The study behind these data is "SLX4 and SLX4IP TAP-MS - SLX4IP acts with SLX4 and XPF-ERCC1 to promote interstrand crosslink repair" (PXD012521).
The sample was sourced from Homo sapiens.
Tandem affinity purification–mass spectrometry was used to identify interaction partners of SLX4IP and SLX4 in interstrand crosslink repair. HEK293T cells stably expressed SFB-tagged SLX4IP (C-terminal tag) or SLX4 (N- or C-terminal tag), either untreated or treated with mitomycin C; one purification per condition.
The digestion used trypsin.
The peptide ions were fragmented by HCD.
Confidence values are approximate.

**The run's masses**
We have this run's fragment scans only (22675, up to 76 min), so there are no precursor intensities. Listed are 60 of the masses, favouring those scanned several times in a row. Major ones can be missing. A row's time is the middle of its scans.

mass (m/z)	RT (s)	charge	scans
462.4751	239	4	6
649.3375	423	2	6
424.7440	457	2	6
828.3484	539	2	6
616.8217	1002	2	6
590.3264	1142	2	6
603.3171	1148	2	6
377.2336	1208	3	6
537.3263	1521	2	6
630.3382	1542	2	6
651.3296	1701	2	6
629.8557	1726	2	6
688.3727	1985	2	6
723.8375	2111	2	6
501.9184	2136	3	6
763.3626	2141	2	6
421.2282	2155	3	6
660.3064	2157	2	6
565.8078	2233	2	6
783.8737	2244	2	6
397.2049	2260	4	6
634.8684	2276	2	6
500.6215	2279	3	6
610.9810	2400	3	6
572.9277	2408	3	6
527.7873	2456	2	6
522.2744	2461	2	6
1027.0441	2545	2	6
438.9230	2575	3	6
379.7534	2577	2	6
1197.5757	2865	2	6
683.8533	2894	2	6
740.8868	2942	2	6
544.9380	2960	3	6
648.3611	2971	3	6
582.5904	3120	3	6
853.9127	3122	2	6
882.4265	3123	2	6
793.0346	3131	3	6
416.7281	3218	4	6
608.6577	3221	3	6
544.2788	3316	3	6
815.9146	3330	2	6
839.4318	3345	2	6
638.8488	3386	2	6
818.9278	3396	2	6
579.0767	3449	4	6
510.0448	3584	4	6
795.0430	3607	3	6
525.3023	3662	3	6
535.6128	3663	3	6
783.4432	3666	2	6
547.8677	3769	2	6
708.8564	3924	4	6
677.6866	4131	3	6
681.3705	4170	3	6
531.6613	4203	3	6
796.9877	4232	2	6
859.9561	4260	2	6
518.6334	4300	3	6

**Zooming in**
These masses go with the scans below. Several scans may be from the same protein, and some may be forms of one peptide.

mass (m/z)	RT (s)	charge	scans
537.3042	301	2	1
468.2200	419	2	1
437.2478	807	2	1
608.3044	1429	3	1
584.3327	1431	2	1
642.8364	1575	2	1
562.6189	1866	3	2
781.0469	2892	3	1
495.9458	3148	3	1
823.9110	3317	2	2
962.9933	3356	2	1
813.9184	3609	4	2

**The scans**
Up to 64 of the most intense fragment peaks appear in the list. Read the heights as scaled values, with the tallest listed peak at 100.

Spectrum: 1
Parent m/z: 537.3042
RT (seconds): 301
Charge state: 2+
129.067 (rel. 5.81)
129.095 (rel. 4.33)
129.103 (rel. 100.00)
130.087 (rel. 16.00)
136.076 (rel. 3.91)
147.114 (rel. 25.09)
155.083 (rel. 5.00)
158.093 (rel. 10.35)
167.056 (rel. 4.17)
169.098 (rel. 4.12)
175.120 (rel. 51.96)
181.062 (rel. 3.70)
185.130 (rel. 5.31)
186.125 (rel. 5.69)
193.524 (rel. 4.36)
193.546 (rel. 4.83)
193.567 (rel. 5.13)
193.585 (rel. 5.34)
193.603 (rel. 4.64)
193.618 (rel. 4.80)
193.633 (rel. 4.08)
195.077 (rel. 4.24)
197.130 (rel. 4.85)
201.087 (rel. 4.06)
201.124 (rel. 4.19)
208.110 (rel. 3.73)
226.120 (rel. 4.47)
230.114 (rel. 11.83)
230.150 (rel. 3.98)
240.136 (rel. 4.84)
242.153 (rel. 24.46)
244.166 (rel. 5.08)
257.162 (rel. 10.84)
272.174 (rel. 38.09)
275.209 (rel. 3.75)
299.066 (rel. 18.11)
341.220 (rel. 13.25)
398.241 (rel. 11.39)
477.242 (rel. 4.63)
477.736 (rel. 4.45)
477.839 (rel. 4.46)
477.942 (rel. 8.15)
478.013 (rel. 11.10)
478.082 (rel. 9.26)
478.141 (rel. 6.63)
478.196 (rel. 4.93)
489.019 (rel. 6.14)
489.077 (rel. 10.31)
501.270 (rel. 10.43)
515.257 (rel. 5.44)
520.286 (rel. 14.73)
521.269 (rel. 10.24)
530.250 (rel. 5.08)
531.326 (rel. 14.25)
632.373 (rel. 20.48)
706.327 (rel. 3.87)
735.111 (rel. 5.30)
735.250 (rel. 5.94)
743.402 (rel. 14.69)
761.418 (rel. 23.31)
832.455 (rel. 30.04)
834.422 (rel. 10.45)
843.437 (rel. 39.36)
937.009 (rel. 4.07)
Best hit: GALAETGAGAKK, probability 99%
Ions assigned: 129.067 is b2; 129.103 is y1-H2O; 130.087 is y1-NH3; 147.114 is y1; 230.114 is internal TGA; 242.153 is b3; 257.162 is internal GAK; 275.209 is y2; 531.326 is y6; 632.373 is y7; 743.402 is y8-H2O; 761.418 is y8; 832.455 is y9

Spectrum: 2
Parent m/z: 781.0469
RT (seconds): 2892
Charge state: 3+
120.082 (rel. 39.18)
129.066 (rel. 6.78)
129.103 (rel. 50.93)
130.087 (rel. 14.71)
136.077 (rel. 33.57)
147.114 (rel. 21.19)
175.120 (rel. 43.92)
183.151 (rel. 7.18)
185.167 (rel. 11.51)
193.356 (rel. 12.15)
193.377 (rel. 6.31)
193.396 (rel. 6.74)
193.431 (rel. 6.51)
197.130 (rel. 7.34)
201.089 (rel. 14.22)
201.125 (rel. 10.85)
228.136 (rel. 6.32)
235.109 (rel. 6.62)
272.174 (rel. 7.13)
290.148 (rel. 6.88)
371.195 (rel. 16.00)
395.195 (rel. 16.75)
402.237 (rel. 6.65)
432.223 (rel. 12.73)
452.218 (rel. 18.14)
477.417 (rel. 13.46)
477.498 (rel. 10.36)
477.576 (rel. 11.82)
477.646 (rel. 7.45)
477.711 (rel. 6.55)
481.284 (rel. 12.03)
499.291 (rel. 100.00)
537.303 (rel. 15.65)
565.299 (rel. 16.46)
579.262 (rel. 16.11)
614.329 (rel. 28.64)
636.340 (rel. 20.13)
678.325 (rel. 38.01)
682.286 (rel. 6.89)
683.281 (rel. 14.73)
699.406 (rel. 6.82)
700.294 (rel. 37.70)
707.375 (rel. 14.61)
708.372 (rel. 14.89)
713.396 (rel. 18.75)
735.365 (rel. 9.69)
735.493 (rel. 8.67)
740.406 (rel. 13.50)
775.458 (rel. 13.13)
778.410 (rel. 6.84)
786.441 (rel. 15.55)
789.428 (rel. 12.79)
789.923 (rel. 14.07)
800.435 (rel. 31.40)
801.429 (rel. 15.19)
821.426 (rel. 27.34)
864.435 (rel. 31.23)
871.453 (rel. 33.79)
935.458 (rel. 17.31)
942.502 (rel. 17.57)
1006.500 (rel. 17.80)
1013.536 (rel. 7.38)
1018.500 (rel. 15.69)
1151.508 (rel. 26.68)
Best hit: AGQEEGQPPAEGLAAASVVM[+15.9949]AADR, probability 90%
Ions assigned: 129.066 is b2; 175.120 is y1; 290.148 is y2; 371.195 is internal AEGL; 395.195 is internal PPAE; 432.223 is y4; 452.218 is internal PPAEG; 565.299 is internal PPAEGL; 579.262 is y5; 614.329 is y6-CH4SO; 678.325 is y6; 682.286 is b7-H2O; 683.281 is b7-NH3; 700.294 is b7; 713.396 is y7-CH4SO; 789.428 is y17-CH4SO++; 789.923 is y17-CH4SO++ M+1; 800.435 is y8-CH4SO; 821.426 is y17++; 864.435 is y8; 935.458 is y9; 942.502 is y10-CH4SO; 1006.500 is y10; 1151.508 is b12

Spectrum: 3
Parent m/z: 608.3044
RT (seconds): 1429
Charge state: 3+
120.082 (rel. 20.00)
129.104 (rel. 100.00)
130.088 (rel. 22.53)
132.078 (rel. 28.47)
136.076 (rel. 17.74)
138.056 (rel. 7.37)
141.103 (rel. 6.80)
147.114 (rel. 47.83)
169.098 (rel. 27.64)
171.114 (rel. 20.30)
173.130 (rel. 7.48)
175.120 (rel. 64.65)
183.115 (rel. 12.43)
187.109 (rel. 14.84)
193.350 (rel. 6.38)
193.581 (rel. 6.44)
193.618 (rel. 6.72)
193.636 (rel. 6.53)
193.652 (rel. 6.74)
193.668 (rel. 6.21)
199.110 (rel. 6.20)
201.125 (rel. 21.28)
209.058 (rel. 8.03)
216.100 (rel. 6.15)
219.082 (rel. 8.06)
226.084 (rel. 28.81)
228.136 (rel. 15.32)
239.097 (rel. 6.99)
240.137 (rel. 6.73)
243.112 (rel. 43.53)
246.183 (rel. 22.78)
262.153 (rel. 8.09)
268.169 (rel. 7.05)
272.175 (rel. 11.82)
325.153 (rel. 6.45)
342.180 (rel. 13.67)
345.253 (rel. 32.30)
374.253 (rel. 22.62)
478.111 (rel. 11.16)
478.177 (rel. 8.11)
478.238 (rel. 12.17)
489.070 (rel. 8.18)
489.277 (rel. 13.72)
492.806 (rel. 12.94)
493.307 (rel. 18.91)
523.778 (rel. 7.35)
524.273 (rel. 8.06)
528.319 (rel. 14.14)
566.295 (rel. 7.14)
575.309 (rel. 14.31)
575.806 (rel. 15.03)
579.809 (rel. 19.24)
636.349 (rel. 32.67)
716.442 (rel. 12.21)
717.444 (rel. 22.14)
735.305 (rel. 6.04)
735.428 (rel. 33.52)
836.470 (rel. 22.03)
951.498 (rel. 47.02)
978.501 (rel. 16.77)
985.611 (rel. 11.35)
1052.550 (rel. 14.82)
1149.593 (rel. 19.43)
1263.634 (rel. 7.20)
Best hit: NQVAM[+15.9949]NPTN[+0.9840]TVFDAKR, probability 99%
Ions assigned: 120.082 is imm. F; 175.120 is y1; 226.084 is b2-NH3; 243.112 is b2; 325.153 is b3-NH3; 342.180 is b3; 374.253 is y3; 489.277 is y4; 566.295 is y10-H2O++; 575.309 is y10++; 575.806 is y10++ M+1; 636.349 is y5; 735.428 is y6; 836.470 is y7; 951.498 is y8; 1052.550 is y9; 1149.593 is y10; 1263.634 is y11

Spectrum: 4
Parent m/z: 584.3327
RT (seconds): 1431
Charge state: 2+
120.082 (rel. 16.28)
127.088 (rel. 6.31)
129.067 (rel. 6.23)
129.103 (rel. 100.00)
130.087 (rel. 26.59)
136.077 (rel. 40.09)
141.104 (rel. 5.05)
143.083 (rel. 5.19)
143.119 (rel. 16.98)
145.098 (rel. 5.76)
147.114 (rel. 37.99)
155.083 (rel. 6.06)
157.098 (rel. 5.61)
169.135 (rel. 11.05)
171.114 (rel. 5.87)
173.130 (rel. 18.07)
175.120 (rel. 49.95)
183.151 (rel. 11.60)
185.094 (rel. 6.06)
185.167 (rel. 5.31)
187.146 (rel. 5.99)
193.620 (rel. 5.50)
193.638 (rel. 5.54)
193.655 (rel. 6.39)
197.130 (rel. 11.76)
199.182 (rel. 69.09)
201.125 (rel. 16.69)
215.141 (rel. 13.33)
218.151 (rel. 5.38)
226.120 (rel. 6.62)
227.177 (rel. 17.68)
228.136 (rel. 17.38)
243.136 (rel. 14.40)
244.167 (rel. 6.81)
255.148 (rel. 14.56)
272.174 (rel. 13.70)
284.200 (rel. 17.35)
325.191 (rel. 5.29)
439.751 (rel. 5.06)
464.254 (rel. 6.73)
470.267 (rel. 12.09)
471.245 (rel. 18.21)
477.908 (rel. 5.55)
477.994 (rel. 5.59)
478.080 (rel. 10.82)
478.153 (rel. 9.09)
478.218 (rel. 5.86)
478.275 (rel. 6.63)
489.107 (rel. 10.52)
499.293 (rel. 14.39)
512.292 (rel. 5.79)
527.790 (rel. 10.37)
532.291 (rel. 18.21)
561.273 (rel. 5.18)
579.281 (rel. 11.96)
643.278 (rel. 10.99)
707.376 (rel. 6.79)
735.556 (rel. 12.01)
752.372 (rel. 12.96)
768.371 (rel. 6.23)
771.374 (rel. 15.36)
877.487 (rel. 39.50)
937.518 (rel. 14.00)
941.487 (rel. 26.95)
Best hit: LIGIKDM[+15.9949]YAK, probability 99%
Ions assigned: 129.103 is y1-H2O; 130.087 is y1-NH3; 136.077 is imm. Y; 147.114 is y1; 199.182 is a2; 201.125 is y2-NH3; 218.151 is y2; 227.177 is b2; 284.200 is b3; 464.254 is y4-CH4SO; 471.245 is y8++; 527.790 is y9++; 579.281 is y5-CH4SO; 643.278 is y5; 707.376 is y6-CH4SO; 771.374 is y6; 877.487 is y8-CH4SO; 941.487 is y8

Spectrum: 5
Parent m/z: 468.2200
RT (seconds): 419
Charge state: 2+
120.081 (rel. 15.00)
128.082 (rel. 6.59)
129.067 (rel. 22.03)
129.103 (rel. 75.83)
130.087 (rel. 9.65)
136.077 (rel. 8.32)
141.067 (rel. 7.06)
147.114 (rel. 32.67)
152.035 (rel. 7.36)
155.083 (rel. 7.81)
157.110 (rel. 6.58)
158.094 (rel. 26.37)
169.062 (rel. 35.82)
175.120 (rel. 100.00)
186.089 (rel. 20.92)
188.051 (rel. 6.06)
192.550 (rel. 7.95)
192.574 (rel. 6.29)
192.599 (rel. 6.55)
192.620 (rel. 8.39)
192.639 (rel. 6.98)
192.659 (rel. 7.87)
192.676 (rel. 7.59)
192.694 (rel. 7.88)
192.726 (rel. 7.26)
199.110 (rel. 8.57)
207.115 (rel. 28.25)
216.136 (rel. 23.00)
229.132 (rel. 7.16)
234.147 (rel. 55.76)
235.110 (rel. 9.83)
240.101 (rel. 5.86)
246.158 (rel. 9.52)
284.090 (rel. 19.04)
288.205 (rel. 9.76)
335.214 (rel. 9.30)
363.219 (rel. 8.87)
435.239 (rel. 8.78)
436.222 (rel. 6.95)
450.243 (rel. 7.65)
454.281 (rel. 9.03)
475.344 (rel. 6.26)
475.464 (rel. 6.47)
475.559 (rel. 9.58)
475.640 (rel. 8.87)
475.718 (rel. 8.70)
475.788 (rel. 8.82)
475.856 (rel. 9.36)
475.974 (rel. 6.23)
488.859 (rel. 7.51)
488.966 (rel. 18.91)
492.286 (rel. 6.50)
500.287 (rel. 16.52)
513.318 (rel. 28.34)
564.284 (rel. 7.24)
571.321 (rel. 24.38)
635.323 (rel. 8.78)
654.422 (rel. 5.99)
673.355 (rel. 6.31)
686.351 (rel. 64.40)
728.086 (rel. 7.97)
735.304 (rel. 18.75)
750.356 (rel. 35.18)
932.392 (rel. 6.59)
Best hit: GQDAEM[+15.9949]LR, probability 99%
Ions assigned: 157.110 is y1-H2O; 158.094 is a2; 169.062 is b2-NH3; 175.120 is y1; 186.089 is b2; 284.090 is b3-NH3; 288.205 is y2; 435.239 is y3; 436.222 is precursor-CH4SO++; 500.287 is y4-CH4SO; 564.284 is y4; 571.321 is y5-CH4SO; 635.323 is y5; 686.351 is y6-CH4SO; 750.356 is y6

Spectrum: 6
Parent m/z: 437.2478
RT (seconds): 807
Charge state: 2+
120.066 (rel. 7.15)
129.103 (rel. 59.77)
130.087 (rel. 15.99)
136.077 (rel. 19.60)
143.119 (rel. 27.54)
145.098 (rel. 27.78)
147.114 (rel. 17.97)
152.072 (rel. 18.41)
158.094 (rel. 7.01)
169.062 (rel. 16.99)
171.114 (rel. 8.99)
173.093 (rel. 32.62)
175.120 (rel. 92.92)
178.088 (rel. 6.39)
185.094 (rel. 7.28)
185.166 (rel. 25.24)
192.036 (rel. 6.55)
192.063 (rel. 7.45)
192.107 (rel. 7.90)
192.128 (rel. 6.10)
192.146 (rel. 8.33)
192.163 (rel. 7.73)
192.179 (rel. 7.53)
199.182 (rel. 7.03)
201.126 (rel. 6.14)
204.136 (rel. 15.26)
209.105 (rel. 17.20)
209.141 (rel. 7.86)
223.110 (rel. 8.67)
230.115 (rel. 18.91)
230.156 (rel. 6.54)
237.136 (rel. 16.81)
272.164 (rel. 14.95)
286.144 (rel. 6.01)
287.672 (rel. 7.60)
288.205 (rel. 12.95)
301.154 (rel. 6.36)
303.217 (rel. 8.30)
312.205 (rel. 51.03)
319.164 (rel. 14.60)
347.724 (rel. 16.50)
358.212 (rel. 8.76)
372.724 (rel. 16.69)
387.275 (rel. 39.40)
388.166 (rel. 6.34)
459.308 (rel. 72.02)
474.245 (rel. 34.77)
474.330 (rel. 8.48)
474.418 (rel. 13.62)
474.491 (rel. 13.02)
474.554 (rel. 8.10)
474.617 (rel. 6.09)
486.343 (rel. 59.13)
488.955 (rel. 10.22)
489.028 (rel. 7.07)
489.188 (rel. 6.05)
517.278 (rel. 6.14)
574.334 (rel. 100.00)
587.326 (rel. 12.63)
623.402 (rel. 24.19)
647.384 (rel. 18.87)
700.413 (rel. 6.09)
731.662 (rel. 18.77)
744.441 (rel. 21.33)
Best hit: [+42.0106]-SGLDGVKR, probability 99%
Ions assigned: 158.094 is y1-NH3; 169.062 is b2-H2O; 175.120 is y1; 230.156 is y4++; 272.164 is a3; 286.144 is internal GLD; 287.672 is y5++; 303.217 is y2; 372.724 is y7++; 459.308 is y4; 574.334 is y5; 744.441 is y7

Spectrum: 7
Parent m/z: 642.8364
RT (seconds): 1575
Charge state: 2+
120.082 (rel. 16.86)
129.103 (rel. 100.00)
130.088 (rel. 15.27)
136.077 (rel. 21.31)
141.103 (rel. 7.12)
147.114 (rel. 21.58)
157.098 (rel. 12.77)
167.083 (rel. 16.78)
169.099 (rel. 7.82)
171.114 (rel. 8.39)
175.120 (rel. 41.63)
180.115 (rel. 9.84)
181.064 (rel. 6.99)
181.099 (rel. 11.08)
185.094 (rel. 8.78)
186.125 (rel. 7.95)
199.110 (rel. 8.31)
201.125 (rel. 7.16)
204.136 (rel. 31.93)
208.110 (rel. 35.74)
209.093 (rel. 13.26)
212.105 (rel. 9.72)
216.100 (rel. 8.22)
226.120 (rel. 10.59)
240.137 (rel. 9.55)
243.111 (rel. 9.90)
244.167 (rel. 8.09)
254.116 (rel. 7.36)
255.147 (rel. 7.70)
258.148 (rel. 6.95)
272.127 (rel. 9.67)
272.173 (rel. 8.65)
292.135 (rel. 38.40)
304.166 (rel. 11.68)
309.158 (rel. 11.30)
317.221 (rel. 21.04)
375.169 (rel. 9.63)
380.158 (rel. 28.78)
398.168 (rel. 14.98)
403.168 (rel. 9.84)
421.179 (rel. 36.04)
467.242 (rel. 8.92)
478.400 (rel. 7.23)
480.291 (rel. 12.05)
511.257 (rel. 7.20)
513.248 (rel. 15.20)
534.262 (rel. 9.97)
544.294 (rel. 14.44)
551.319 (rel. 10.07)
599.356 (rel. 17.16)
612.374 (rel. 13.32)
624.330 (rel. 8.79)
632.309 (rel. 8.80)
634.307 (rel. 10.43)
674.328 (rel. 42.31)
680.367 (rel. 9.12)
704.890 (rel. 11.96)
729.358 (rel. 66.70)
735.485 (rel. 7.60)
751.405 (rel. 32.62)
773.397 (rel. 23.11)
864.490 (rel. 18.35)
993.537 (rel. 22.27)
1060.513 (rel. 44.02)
Best hit: M[+31.9898]KEIAEAYLGK, probability 85%
Ions assigned: 129.103 is y1-H2O; 130.088 is y1-NH3; 136.077 is imm. Y; 147.114 is y1; 186.125 is y2-H2O; 204.136 is y2; 254.116 is internal AEA-H2O; 272.127 is internal AEA; 292.135 is b2; 317.221 is y3; 403.168 is b3-H2O; 421.179 is b3; 480.291 is y4; 534.262 is b4; 551.319 is y5; 680.367 is y6; 751.405 is y7; 864.490 is y8; 993.537 is y9

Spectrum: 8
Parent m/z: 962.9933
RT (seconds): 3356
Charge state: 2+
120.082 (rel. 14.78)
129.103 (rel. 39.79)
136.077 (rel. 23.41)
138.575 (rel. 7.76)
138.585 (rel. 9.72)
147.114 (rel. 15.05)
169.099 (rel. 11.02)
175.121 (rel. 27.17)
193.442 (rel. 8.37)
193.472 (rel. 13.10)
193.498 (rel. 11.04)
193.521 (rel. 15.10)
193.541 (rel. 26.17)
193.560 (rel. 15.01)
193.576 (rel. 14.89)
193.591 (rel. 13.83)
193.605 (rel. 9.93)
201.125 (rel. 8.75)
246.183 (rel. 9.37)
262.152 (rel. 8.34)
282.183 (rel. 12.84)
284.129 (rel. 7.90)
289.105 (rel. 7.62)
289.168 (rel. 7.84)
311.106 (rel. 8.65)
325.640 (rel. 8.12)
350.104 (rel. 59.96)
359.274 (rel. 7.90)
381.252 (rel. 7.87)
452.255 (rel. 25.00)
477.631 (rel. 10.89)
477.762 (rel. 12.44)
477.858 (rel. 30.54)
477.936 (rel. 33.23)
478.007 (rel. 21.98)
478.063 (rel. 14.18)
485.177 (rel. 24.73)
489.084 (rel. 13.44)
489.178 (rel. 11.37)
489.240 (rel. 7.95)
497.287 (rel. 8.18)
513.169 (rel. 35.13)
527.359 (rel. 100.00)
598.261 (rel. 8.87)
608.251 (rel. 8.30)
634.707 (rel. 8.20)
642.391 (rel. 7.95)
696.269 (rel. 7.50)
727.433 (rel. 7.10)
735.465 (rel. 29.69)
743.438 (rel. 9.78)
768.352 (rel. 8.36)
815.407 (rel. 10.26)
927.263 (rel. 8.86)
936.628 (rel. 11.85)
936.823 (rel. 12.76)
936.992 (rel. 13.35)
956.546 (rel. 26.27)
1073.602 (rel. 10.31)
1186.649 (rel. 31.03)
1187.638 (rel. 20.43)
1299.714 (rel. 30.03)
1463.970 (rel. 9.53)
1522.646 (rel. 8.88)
Best hit: SDM[+15.9949]YILNESLTDPAIVK, probability 99%
Ions assigned: 129.103 is y1-H2O; 136.077 is imm. Y; 147.114 is y1; 246.183 is y2; 282.183 is internal PAI; 350.104 is b3; 359.274 is y3; 381.252 is internal PAIV; 485.177 is a4; 513.169 is b4; 527.359 is y5; 608.251 is b5-H2O; 642.391 is y6; 743.438 is y7; 1186.649 is y11; 1299.714 is y12

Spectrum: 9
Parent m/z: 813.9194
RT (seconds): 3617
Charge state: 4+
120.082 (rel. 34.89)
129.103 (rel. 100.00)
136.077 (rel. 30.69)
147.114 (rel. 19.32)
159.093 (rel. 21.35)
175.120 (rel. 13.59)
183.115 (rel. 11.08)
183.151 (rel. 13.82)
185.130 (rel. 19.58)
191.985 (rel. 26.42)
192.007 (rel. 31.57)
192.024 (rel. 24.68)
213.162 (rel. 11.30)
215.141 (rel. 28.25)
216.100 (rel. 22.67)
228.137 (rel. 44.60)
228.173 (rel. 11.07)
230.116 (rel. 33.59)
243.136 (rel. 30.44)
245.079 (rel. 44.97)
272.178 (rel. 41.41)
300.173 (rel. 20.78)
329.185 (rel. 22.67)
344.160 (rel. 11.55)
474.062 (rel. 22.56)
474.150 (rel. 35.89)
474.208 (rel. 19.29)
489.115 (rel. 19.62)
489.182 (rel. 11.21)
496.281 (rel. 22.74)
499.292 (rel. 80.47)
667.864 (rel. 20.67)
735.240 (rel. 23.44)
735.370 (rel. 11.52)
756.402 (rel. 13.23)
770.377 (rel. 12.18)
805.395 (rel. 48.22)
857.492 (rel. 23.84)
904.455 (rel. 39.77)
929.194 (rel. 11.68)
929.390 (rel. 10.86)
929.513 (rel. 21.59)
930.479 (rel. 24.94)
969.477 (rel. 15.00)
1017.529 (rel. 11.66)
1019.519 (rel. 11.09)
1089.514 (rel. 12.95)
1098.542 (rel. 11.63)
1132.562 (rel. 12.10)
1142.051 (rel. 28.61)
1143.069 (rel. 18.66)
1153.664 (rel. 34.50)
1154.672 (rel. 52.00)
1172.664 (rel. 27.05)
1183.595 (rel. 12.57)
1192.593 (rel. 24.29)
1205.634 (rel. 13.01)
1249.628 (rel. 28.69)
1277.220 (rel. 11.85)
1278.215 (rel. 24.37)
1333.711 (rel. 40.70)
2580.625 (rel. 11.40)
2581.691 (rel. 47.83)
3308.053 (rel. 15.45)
Best hit: INTQWLLTSGTTEANAW[+31.9898]KSTLVGHDTFTK, probability 35%
Ions assigned: 120.082 is imm. F; 129.103 is y1-H2O; 147.114 is y1; 159.093 is imm. W; 228.137 is b2; 329.185 is b3; 344.160 is internal NTQ; 496.281 is y4; 756.402 is b6; 805.395 is y7; 904.455 is y8; 1017.529 is y9; 1019.519 is y18++; 1089.514 is y20-H2O++; 1098.542 is y20++; 1142.051 is y21++; 1183.595 is y22-H2O++; 1192.593 is y22++; 1205.634 is y11; 1333.711 is y12

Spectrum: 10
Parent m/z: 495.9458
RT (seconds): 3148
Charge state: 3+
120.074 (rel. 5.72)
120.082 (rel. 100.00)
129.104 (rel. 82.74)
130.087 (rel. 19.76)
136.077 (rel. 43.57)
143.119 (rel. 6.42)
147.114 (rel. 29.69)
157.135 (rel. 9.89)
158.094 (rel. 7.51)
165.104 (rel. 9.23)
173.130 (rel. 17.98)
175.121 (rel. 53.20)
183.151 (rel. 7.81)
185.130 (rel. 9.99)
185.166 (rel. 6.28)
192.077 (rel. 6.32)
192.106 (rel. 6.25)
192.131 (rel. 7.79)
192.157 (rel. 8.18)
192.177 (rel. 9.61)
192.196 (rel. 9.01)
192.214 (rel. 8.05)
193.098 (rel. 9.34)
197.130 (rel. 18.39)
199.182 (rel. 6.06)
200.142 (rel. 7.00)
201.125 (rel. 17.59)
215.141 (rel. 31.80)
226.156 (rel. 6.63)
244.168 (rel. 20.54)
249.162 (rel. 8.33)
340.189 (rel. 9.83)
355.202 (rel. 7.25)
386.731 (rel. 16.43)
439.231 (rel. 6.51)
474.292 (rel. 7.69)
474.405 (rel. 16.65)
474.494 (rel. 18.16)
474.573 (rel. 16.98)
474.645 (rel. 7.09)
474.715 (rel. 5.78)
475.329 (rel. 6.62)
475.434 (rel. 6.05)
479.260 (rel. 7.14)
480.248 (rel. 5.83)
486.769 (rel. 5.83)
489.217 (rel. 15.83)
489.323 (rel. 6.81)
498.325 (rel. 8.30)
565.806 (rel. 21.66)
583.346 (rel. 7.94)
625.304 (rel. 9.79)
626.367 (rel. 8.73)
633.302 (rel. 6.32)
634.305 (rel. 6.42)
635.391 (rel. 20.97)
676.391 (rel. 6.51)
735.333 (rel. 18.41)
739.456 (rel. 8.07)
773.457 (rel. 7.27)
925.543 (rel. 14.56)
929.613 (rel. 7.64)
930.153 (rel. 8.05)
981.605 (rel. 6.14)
Best hit: EILSAAEHFSIIR, probability 90%
Ions assigned: 120.082 is imm. F; 158.094 is y1-NH3; 175.121 is y1; 215.141 is a2; 386.731 is y6++; 486.769 is y8++; 565.806 is y10++; 635.391 is y5

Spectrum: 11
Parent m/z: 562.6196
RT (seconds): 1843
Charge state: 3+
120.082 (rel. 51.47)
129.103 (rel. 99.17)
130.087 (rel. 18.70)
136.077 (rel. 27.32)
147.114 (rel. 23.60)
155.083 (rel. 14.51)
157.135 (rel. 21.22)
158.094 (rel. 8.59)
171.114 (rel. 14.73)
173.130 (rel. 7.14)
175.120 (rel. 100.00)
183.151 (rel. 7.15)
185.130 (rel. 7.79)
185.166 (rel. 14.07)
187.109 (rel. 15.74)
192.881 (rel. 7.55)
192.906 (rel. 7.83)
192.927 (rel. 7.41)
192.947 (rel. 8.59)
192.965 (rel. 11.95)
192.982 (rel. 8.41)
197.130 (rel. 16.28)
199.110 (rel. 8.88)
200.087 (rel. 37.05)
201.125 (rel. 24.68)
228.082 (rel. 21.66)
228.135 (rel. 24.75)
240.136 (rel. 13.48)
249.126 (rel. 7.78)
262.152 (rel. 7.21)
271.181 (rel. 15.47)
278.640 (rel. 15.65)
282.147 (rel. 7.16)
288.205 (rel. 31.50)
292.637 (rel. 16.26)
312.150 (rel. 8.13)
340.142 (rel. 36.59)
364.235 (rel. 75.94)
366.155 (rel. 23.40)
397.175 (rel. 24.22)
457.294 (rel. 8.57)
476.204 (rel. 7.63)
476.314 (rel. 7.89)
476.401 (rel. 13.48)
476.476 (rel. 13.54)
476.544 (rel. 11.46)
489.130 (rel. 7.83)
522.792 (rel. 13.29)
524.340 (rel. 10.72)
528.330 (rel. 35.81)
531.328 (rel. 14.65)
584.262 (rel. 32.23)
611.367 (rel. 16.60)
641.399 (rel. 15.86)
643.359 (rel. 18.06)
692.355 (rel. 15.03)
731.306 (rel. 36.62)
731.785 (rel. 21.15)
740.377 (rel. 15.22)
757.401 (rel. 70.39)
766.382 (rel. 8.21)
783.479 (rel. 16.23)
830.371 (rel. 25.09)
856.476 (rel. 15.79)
Best hit: HW[+15.9949]PFM[+15.9949]VVNDAGRPK, probability 60% or H[+15.9949]WPFM[+15.9949]VVNDAGRPK, probability 15%
Localization is not certain.
Ions assigned (best match): 120.082 is imm. F; 129.103 is y1-H2O; 130.087 is y1-NH3; 147.114 is y1; 292.637 is b4++; 312.150 is a2; 340.142 is b2; 366.155 is b5++; 457.294 is y4; 528.330 is y5; 584.262 is b4; 643.359 is y6; 731.306 is b5; 740.377 is y7-NH3; 757.401 is y7; 766.382 is y13-NH3++; 830.371 is b6; 856.476 is y8

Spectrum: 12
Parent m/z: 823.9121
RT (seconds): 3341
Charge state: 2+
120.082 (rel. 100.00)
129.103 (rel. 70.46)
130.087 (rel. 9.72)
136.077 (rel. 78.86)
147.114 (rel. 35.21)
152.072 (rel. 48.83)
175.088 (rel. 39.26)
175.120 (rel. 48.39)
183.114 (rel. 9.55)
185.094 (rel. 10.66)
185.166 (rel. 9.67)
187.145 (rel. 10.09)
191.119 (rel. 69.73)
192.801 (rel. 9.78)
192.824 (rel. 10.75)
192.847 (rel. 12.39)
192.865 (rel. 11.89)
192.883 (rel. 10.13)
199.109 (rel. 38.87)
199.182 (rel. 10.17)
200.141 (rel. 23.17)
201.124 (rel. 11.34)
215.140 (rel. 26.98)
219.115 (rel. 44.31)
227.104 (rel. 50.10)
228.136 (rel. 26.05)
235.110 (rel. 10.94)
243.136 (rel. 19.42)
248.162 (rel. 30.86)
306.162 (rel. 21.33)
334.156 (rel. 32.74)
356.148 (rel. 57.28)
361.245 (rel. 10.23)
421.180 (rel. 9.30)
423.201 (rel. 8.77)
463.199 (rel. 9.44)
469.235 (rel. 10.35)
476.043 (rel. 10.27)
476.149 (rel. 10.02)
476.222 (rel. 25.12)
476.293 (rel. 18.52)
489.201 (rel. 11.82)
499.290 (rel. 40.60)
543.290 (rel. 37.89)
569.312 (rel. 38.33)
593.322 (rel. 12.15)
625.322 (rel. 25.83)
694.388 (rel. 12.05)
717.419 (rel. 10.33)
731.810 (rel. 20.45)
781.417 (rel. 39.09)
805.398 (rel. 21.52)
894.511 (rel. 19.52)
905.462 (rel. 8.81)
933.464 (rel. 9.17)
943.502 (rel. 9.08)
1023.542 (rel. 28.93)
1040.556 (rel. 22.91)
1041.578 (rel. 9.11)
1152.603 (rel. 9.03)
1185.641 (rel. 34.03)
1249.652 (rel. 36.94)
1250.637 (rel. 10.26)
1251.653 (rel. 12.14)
Best hit: SFYPEE[+14.0157]VSSM[+15.9949]VLTK, probability 65%
Ions assigned: 120.082 is imm. F; 129.103 is y1-H2O; 130.087 is y1-NH3; 136.077 is imm. Y; 147.114 is y1; 235.110 is b2; 248.162 is y2; 361.245 is y3; 421.180 is internal VSSM[+15.9949]; 469.235 is internal PEE[+14.0157]V; 593.322 is y11-CH4SO++; 625.322 is y11++; 694.388 is y6; 717.419 is y7-CH4SO; 781.417 is y7; 1023.542 is y9; 1152.603 is y10; 1185.641 is y11-CH4SO; 1249.652 is y11

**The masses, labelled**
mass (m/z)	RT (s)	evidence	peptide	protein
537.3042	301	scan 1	GALAETGAGAKK	MRPS5
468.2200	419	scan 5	GQDAEM[+15.9949]LR	TSPYL1
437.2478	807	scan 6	[+42.0106]-SGLDGVKR	TSPYL1
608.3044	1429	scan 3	NQVAM[+15.9949]NPTN[+0.9840]TVFDAKR	HSPA8
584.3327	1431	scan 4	LIGIKDM[+15.9949]YAK	MRPS5
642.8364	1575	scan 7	M[+31.9898]KEIAEAYLGK	HSPA8
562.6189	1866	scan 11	HW[+15.9949]PFM[+15.9949]VVNDAGRPK (uncertain)	HSPA8, if the peptide is right
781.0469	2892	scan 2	AGQEEGQPPAEGLAAASVVM[+15.9949]AADR	TSPYL1
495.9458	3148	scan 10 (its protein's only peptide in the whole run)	EILSAAEHFSIIR	MEX3D (rests on one peptide)
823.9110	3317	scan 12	SFYPEE[+14.0157]VSSM[+15.9949]VLTK (uncertain)	HSPA8, if the peptide is right
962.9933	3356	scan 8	SDM[+15.9949]YILNESLTDPAIVK	EXOSC10
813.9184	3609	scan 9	INTQWLLTSGTTEANAW[+31.9898]KSTLVGHDTFTK (only a guess)	Streptavidin (P22629) of Streptomyces avidinii, a contaminant, if the peptide is right

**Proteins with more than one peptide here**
- Scans 1 and 4: 2 peptides of Small ribosomal subunit protein uS5m (MRPS5, P82675). These scans cover residues 101-112 and 326-335 of its 430 residues.
- Scans 2, 5 and 6: 3 peptides of Testis-specific Y-encoded-like protein 1 (TSPYL1, Q9H0U9). These scans cover residues 2-9, 96-119 and 295-302 of its 437 residues.
- Scans 3 and 7: 2 peptides of Heat shock cognate 71 kDa protein (HSPA8, P11142). These scans cover residues 57-72 and 127-137 of its 646 residues. Scans 11 and 12 may belong here too.